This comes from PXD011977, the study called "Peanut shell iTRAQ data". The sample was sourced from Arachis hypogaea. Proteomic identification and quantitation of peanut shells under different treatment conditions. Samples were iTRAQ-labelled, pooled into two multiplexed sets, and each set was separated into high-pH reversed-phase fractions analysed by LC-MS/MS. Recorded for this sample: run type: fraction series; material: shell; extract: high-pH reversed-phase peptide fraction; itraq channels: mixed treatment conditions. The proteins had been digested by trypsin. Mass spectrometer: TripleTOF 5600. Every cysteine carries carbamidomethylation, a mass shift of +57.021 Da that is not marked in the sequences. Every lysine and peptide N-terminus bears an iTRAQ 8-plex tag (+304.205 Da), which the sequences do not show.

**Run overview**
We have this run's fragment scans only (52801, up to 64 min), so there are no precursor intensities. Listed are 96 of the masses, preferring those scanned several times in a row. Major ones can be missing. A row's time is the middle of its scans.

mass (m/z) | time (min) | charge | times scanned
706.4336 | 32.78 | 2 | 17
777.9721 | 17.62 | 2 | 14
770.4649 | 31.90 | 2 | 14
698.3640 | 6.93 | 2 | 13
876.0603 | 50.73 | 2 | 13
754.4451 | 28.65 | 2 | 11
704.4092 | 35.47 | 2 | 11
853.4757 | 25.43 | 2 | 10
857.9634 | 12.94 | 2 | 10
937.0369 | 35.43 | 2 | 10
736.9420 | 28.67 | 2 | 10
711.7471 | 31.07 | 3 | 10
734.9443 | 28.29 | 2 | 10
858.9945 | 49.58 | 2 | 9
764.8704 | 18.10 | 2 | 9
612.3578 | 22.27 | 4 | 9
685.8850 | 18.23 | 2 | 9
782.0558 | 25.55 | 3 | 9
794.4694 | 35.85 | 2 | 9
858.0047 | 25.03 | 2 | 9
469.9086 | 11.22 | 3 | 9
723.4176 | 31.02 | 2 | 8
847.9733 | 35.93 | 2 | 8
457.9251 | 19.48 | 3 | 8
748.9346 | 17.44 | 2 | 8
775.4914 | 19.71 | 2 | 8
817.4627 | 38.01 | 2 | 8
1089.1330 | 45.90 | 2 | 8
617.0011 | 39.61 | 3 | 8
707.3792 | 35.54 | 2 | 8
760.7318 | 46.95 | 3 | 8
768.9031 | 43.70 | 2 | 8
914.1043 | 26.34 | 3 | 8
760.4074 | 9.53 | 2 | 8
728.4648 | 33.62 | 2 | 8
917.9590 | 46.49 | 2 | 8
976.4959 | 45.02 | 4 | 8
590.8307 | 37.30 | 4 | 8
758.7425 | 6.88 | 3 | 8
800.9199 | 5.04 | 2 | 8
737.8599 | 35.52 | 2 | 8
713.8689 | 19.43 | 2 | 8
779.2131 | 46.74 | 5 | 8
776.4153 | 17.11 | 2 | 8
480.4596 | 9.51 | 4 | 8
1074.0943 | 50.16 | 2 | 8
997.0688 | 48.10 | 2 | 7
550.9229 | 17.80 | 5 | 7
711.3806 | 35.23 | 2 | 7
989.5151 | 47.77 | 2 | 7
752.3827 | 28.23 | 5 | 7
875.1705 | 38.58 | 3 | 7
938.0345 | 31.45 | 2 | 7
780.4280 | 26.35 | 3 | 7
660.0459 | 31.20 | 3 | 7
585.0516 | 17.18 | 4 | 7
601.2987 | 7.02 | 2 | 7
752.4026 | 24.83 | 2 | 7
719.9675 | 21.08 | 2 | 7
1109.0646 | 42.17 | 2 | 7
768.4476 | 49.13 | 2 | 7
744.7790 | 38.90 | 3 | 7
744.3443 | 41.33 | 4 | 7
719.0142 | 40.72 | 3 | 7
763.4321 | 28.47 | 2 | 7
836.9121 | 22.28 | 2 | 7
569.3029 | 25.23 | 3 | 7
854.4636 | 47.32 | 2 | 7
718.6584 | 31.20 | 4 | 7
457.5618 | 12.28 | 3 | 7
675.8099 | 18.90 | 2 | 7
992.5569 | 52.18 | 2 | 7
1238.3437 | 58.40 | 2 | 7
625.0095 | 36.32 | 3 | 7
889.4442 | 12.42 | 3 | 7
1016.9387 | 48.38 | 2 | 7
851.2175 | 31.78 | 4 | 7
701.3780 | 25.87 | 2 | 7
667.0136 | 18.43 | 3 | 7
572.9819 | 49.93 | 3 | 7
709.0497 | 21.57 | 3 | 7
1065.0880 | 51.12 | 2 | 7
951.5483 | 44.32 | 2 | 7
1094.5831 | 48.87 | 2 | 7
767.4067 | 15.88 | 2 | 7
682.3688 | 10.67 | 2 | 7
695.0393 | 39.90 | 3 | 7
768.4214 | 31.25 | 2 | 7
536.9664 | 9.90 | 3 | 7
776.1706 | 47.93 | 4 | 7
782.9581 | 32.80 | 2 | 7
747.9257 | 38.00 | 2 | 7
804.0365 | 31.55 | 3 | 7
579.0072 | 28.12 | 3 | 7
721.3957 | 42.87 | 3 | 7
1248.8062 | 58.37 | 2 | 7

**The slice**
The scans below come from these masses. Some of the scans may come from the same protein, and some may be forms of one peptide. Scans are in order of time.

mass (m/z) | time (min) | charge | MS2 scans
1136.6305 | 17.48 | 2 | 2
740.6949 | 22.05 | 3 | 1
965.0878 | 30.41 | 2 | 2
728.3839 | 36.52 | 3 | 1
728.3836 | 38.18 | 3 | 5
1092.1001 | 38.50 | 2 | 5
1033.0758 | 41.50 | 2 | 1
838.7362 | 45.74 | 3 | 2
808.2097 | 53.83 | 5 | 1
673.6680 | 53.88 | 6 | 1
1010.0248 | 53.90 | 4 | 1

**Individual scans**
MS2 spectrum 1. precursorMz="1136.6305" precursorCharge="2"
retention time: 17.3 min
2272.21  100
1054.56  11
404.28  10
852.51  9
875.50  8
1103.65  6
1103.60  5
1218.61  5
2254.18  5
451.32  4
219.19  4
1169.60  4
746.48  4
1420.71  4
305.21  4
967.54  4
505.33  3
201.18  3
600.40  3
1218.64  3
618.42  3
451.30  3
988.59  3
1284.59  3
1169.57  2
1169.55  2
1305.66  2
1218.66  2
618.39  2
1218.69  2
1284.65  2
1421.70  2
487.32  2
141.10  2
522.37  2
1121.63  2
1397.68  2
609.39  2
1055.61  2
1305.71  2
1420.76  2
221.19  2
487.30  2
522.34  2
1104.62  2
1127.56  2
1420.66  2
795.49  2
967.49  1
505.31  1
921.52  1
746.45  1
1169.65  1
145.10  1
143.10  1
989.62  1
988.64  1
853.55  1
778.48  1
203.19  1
Assignments: b1 = 404.28, y1 = 451.32, b2-H2O = 487.32, b2 = 505.33, b3-H2O = 600.40, y3 = 609.39, b3 = 618.42, b4 = 746.48, y5 = 795.49, y6 = 852.51, b5 = 875.50, y7 = 967.54, b6 = 988.59, y8 = 1054.56
Assignment: VTIQEIDNSN(deam)GSVSAK at M+1 - strong

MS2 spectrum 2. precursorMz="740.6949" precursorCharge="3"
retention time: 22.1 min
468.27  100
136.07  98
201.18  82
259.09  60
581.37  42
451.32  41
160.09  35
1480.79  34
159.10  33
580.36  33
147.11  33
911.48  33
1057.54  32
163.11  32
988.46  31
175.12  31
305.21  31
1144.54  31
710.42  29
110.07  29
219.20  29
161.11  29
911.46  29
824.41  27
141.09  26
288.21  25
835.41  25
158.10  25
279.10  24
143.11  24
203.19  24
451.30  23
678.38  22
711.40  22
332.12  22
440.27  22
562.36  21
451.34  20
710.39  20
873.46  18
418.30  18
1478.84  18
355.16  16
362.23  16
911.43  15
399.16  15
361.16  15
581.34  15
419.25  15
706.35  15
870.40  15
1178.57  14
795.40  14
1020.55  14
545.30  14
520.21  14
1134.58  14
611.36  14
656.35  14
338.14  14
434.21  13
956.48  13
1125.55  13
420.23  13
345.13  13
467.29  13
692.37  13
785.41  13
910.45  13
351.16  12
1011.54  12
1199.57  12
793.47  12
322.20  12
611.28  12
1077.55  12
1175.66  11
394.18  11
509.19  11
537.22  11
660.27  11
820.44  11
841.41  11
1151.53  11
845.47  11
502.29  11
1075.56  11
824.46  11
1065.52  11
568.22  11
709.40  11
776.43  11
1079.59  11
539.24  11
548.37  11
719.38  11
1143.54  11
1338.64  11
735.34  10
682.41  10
Assignments: immonium Y = 136.07, intact tag = 305.21, a1 = 440.27, y1 = 451.32, b1 = 468.27, y2-H2O = 562.36, y2 = 580.36, b2 = 581.37, a3 = 682.41, y3-NH3 = 692.37, y3 = 709.40, b3 = 710.39, y4 = 824.41, b4 = 873.46, y5 = 911.46, b7-H2O = 1144.54
Assignment: YIEYDSSFSDEEK - very strong

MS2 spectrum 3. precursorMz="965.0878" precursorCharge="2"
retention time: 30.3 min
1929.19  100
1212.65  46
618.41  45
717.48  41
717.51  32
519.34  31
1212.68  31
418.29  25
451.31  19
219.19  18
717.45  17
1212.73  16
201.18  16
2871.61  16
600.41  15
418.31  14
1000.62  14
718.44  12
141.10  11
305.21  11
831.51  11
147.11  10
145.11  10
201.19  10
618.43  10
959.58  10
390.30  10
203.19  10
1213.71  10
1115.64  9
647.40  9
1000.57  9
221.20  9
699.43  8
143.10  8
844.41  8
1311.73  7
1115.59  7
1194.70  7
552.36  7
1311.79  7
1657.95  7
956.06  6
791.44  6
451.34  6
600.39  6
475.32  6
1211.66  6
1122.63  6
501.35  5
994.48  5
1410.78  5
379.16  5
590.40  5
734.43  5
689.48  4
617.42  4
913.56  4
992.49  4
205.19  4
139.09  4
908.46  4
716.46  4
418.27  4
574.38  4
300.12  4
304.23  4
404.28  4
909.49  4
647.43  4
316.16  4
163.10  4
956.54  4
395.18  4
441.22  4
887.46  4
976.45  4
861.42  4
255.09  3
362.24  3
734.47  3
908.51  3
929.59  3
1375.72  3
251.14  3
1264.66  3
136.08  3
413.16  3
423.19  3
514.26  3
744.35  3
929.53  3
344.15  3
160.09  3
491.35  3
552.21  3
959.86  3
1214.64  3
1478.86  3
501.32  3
Assignments: a1 = 390.30, b1 = 418.29, y1 = 451.31, a2 = 491.35, b2 = 519.34, y2 = 552.36, a3 = 590.40, b3-H2O = 600.41, b3 = 618.41, a4 = 689.48, y3 = 699.43, b4 = 717.48, y5 = 913.56, precursor-H2O++ = 956.06, precursor-NH3++ = 956.54, y6 = 1000.57, y7 = 1115.64, y8 = 1212.68, b9-H2O = 1212.73, b9-NH3 = 1213.71, y9 = 1311.73, y10 = 1410.78, b11 = 1478.86
Assignment: ITVVPN(deam)SLTFTK - strong

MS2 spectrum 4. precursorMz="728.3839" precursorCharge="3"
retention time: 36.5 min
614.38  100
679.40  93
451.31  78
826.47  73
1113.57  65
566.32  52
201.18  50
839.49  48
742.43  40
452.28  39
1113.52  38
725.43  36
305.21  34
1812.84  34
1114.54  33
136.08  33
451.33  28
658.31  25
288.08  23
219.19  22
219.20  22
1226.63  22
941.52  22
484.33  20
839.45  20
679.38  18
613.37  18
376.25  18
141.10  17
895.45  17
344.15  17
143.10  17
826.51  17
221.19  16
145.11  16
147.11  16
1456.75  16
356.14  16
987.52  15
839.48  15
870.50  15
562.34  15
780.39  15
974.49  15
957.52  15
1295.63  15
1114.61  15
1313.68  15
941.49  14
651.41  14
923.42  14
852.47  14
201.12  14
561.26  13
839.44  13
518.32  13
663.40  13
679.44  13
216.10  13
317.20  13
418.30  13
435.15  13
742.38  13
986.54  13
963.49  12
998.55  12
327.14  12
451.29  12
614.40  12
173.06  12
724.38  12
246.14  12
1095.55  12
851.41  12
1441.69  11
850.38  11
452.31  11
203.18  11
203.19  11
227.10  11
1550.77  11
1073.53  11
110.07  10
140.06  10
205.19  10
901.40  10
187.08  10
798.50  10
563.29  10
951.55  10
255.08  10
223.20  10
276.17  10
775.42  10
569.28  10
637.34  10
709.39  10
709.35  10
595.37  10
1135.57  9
Assignments: immonium Y = 136.08, int. DGD = 288.08, intact tag = 305.21, int. SQQ = 344.15, int. FDGD = 435.15, y1 = 451.31, b1 = 452.28, b2 = 566.32, y2 = 614.38, a3 = 651.41, b3 = 679.40, y3 = 742.43, b4 = 826.47, y4 = 870.50, b5 = 941.49, y5 = 957.52, b7-H2O = 1095.55, b8 = 1226.63, b9-H2O = 1295.63, b9 = 1313.68
Assignment: FNLFDGDISQQYK - very strong

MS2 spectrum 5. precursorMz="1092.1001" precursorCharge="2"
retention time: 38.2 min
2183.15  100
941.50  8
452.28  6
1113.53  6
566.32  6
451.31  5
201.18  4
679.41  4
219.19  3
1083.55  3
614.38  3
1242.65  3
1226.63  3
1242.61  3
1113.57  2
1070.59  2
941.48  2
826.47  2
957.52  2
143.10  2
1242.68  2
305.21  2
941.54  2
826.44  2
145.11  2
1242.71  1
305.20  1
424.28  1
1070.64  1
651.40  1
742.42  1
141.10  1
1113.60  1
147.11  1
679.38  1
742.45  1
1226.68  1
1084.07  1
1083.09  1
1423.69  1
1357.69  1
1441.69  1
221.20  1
The same neutral mass as scan 4, in a different charge state, but 2 min later. Recurring here: scan 4's b2, b3, b4, b5, b8, y1, y2 and y5.
Assignments: intact tag = 305.21, a1 = 424.28, y1 = 451.31, b1 = 452.28, b2 = 566.32, y2 = 614.38, b3 = 679.41, y3 = 742.45, b4 = 826.47, b5 = 941.50, y5 = 957.52, precursor-H2O++ = 1083.09, precursor-NH3++ = 1083.55, b7 = 1113.57, b8 = 1226.63, y8 = 1242.68, y9 = 1357.69, b10-H2O = 1423.69, precursor = 2183.15
Assignment: FNLFDGDISQQYK - very strong

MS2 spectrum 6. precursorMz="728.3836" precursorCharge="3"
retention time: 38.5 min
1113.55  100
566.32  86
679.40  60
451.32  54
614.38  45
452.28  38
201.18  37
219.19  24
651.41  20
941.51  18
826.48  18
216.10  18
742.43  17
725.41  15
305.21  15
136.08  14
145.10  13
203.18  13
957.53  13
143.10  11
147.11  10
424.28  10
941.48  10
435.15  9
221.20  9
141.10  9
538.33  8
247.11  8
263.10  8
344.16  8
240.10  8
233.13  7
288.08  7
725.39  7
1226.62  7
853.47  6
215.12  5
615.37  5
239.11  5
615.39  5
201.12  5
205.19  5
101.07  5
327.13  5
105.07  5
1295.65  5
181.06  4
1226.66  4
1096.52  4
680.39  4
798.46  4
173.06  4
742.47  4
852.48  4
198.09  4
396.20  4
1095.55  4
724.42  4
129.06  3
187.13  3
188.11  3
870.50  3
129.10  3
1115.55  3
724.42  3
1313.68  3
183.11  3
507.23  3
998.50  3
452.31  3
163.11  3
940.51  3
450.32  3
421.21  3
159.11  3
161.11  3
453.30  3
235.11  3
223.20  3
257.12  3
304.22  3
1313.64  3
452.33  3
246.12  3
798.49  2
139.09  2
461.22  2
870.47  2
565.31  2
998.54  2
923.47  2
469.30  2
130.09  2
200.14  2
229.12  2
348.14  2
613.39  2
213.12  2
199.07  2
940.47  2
The same precursor as scan 4, but 2 min later. Shared peaks include that scan's b4, b8, b9, y1, y2, y3, y4 and y5.
Assignments: immonium Q = 101.07, immonium Y = 136.08, int. IS-H2O = 183.11, int. IS = 201.12, int. SQ = 216.10, int. QQ = 257.12, int. FD = 263.10, int. DGD = 288.08, intact tag = 305.21, a1 = 424.28, int. FDGD = 435.15, y1 = 451.32, b1 = 452.28, a2 = 538.33, b2 = 566.32, y2 = 614.38, a3 = 651.41, b3 = 679.40, y3-H2O = 724.42, y3-NH3 = 725.41, y3 = 742.43, b4 = 826.48, y4-H2O = 852.48, y4-NH3 = 853.47, y4 = 870.50, y5-NH3 = 940.51, b5 = 941.51, y5 = 957.53, b6 = 998.54, b7-H2O = 1095.55, b7-NH3 = 1096.52, b7 = 1113.55, b8 = 1226.62, b9-H2O = 1295.65, b9 = 1313.68
Assignment: FNLFDGDISQQYK - very strong

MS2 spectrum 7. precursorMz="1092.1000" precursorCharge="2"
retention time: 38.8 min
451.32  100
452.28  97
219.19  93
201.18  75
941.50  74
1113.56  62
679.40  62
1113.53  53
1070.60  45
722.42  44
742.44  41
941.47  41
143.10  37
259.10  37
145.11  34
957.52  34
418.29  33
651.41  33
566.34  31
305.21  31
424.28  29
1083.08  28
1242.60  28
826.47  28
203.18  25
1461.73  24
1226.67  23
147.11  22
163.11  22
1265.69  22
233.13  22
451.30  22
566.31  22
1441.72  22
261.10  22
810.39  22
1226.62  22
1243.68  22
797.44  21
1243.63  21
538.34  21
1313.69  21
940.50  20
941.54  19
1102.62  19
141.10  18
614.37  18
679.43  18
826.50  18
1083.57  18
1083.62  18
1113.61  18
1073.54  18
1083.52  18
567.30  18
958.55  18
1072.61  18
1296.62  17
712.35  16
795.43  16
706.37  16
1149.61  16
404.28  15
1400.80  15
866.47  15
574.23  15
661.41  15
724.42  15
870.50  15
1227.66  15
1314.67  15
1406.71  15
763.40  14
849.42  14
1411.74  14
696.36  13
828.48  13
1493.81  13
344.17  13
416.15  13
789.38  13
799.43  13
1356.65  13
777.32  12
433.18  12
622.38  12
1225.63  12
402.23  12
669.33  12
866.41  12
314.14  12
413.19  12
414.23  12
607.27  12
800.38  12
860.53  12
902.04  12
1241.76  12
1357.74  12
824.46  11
Same precursor as scan 5. Shared peaks include scan 5's b3, b4, b5, b7, b8, y1, y3 and y5.
Assignments: intact tag = 305.21, a1 = 424.28, y1 = 451.32, b1 = 452.28, a3 = 651.41, b3 = 679.40, y3 = 742.44, b4 = 826.47, y4 = 870.50, y5-NH3 = 940.50, b5 = 941.50, y5 = 957.52, y6 = 1070.60, precursor-H2O++ = 1083.08, precursor-NH3++ = 1083.57, b7 = 1113.56, y8-NH3 = 1225.63, b8 = 1226.62, b9-NH3 = 1296.62, b9 = 1313.69, b10 = 1441.72
Assignment: FNLFDGDISQQYK - very strong

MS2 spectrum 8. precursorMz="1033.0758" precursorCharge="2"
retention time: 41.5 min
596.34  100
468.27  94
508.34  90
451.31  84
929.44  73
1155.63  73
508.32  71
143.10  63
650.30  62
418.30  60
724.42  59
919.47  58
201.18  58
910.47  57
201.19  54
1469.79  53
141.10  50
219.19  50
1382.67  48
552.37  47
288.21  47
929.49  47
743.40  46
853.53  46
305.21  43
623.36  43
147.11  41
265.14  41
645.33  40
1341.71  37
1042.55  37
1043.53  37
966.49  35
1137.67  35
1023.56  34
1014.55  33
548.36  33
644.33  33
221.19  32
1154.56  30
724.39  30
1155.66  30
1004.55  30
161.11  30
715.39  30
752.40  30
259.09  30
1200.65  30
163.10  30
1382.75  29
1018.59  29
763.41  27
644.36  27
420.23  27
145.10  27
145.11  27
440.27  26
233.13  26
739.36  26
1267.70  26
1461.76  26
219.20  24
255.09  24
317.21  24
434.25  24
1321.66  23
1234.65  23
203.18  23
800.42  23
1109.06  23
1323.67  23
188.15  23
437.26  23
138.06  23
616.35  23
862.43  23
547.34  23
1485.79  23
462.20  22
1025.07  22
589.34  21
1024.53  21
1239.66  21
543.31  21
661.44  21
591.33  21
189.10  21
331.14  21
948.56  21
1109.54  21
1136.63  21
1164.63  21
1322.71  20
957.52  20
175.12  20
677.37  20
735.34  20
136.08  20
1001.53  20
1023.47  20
Assignments: immonium Y = 136.08, a1 = 440.27, y1 = 451.31, b1 = 468.27, y2 = 508.34, b2 = 596.34, y3 = 623.36, y4 = 724.42, b3 = 743.40, b4 = 800.42, b5 = 929.44, a6 = 1014.55, y6 = 1023.56, b6-H2O = 1024.53, b6 = 1042.55, b7 = 1155.63, y9 = 1322.71, b8 = 1341.71, y10 = 1469.79
Assignment: YQFGELLWTDGK - moderate; else YQFGELIWTDGK - very weak

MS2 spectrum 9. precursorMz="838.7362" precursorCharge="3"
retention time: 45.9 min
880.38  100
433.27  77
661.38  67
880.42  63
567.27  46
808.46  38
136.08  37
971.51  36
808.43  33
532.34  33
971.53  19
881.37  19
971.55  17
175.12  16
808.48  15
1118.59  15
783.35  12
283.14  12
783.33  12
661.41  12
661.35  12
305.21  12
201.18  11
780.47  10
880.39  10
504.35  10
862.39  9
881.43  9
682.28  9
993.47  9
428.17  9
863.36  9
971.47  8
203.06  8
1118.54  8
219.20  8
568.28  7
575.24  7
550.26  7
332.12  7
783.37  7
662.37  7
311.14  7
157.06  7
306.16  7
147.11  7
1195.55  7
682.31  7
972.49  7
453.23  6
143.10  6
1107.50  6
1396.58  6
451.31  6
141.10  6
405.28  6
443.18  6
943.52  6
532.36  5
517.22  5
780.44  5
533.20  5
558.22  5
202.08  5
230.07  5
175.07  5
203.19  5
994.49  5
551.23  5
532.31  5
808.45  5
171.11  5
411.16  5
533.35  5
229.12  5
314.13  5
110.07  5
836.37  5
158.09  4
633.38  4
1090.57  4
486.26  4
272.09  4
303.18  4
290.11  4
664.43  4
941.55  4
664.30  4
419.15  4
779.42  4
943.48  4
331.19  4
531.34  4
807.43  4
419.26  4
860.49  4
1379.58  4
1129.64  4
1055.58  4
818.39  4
Assignments: immonium Y = 136.08, y1-NH3 = 158.09, y1 = 175.12, intact tag = 305.21, y2 = 306.16, int. PTD = 314.13, a1 = 405.28, int. PTDN = 428.17, b1 = 433.27, y3 = 453.23, a2 = 504.35, b2 = 532.34, y4 = 567.27, int. PTDNF = 575.24, a3 = 633.38, b3 = 661.38, y5-H2O = 664.30, y5 = 682.31, y6 = 783.35, b4 = 808.45, y7-H2O = 862.39, y7-NH3 = 863.36, y7 = 880.39, b5 = 971.51, y8 = 993.47, b6 = 1118.59, y12-NH3 = 1379.58
Assignment: QVEFYFSDSNLPTDNFMR - very strong

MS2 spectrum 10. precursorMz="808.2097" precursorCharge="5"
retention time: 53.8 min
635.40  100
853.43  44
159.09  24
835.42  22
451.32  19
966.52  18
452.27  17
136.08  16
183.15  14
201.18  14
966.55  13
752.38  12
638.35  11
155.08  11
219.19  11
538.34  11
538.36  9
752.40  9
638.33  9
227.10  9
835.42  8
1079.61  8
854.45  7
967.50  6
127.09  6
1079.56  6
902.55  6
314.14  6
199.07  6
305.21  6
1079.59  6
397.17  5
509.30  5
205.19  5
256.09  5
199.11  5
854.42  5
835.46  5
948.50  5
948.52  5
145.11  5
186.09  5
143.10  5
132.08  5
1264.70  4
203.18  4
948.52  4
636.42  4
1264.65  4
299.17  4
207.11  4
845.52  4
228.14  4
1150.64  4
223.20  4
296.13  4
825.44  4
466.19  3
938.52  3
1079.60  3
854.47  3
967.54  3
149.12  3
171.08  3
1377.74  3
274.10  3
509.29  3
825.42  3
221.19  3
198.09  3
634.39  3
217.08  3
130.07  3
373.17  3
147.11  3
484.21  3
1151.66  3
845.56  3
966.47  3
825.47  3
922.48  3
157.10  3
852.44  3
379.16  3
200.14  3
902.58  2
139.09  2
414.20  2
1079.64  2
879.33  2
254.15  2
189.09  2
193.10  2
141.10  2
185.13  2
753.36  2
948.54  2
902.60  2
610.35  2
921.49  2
Assignments: int. GP-CO = 127.09, immonium Y = 136.08, int. GP = 155.08, int. GV = 157.10, immonium W = 159.09, int. IA = 185.13, int. AN = 186.09, int. DT = 217.08, int. DTG-H2O = 256.09, int. DTG = 274.10, int. PES-H2O = 296.13, int. IAN = 299.17, intact tag = 305.21, int. PES = 314.14, int. TGYG = 379.16, int. ANID = 414.20, y1 = 451.32, b1 = 452.27, b2 = 509.30, y2 = 538.36, a3 = 610.35, y3 = 635.40, b3 = 638.35, b4 = 752.38, a5 = 825.44, b5-H2O = 835.42, y5 = 845.56, b5 = 853.43, y6 = 902.55, a6 = 938.52, b6-H2O = 948.52, b6 = 966.52, b7 = 1079.60, b8 = 1150.64, b9 = 1264.70, b10 = 1377.74
Assignment: FGENTIIANIDTGVWPESTSFDDTGYGPIPSK - strong

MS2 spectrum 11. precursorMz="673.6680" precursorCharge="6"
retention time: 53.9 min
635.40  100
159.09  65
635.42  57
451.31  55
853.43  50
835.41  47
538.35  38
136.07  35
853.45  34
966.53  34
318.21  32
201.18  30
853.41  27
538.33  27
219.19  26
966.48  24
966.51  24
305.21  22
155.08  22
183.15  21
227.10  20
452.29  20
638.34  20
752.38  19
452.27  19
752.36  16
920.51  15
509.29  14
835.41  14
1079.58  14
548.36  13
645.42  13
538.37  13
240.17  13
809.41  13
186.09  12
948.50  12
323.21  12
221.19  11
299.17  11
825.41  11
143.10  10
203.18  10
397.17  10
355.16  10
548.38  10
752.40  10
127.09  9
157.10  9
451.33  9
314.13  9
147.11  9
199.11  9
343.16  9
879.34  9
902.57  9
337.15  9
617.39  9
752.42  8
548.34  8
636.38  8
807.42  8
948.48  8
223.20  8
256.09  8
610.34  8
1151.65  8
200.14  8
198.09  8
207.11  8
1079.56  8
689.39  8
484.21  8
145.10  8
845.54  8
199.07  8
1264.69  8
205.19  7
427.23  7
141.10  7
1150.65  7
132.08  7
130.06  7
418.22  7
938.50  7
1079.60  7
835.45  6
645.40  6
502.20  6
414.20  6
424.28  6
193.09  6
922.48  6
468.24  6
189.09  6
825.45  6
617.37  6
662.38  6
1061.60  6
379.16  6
The same neutral mass as scan 10, at another charge and at about the same time. Recurring here: that scan's b6, b7, b8, b9, y1, y2, y3 and y5.
Assignments: immonium Y = 136.07, immonium W = 159.09, intact tag = 305.21, int. PES = 314.13, y3++ = 318.21, int. TGYG = 379.16, int. ANID = 414.20, a1 = 424.28, y1 = 451.31, b1 = 452.29, b2 = 509.29, y2 = 538.35, a3 = 610.34, y3-H2O = 617.39, y3 = 635.40, b3 = 638.34, b4 = 752.38, b5-H2O = 835.41, y5 = 845.54, b5 = 853.43, y6 = 902.57, b6-H2O = 948.50, b6 = 966.51, b7-H2O = 1061.60, b7 = 1079.60, b8 = 1150.65, b8 13C = 1151.65, b9 = 1264.69
Assignment: FGENTIIANIDTGVWPESTSFDDTGYGPIPSK - strong

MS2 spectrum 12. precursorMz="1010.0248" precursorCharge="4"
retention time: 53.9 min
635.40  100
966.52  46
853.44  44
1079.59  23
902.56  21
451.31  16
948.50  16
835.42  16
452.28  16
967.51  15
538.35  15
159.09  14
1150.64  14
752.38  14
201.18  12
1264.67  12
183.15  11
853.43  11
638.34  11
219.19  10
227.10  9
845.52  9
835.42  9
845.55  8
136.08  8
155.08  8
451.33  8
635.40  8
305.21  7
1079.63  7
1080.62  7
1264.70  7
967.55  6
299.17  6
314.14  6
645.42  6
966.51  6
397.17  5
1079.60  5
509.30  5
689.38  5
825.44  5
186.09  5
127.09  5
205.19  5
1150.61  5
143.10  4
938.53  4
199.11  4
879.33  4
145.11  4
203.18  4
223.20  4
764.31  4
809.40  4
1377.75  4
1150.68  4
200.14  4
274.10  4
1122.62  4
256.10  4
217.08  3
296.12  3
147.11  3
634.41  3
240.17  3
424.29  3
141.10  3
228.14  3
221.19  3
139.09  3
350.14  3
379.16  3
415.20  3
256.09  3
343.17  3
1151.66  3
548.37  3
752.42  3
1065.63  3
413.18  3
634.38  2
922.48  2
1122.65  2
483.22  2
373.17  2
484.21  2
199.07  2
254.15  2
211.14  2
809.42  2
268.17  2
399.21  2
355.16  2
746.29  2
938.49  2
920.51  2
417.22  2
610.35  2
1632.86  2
Same neutral mass as scan 10, in a different charge state and at about the same time. Recurring here: that scan's b8, b9, b10, y1, y2, y3, y5 and y6.
Assignments: int. GP-CO = 127.09, immonium Y = 136.08, int. GP = 155.08, immonium W = 159.09, int. PI-CO = 183.15, int. AN = 186.09, int. DT-H2O = 199.07, int. PE-CO = 199.11, int. PI = 211.14, int. DT = 217.08, int. PE = 227.10, int. GPI = 268.17, int. DTG = 274.10, int. IAN = 299.17, intact tag = 305.21, int. WPE = 413.18, a1 = 424.29, y1 = 451.31, b1 = 452.28, b2 = 509.30, y2 = 538.35, a3 = 610.35, y3 = 635.40, b3 = 638.34, b4 = 752.38, a5 = 825.44, b5-H2O = 835.42, y5 = 845.55, b5 = 853.44, y6 = 902.56, a6 = 938.53, b6-H2O = 948.50, b6 = 966.52, y7 = 1065.63, b7 = 1079.60, y8 = 1122.65, b8 = 1150.64, b9 = 1264.70, b10 = 1377.75, b13-H2O = 1632.86
Assignment: FGENTIIANIDTGVWPESTSFDDTGYGPIPSK - very strong

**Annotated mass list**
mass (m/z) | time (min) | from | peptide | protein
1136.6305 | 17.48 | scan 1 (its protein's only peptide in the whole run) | VTIQEIDNSN(deam)GSVSAK at M+1 | Bet v I/Major latex protein domain-containing protein (A0A445BZQ8) (rests on one peptide)
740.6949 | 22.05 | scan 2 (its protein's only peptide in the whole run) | YIEYDSSFSDEEK | peptidylprolyl isomerase (A0A444ZRY3) (rests on one peptide)
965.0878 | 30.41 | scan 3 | ITVVPN(deam)SLTFTK | Subtilisin-like protease (A0A445DCC1)
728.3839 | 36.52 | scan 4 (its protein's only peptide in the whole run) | FNLFDGDISQQYK | Bet v I/Major latex protein domain-containing protein (A0A445BZQ8) (rests on one peptide)
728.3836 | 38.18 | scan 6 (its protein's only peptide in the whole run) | FNLFDGDISQQYK | Bet v I/Major latex protein domain-containing protein (A0A445BZQ8) (rests on one peptide)
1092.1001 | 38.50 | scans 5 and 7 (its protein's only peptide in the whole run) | FNLFDGDISQQYK | Bet v I/Major latex protein domain-containing protein (A0A445BZQ8) (rests on one peptide)
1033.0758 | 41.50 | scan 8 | YQFGELLWTDGK (I or L uncertain) | Subtilisin-like protease (A0A445DCC1)
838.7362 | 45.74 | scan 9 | QVEFYFSDSNLPTDNFMR | La protein (A0A444X700)
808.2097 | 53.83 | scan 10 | FGENTIIANIDTGVWPESTSFDDTGYGPIPSK | a variant or close relative of Subtilisin-like protease (A0A445DCC1)
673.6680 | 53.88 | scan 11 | FGENTIIANIDTGVWPESTSFDDTGYGPIPSK | a variant or close relative of Subtilisin-like protease (A0A445DCC1)
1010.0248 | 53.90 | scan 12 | FGENTIIANIDTGVWPESTSFDDTGYGPIPSK | a variant or close relative of Subtilisin-like protease (A0A445DCC1)

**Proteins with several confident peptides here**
- Scans 1, 4, 5, 6 and 7: 2 peptides of Bet v I/Major latex protein domain-containing protein (Ahy_A08g040489, A0A445BZQ8). These scans cover residues 86-98 and 102-117 of its 153 residues.
- Scans 3, 8, 10, 11 and 12: 3 peptides of Subtilisin-like protease (Ahy_A04g017856, A0A445DCC1) or of its close relatives.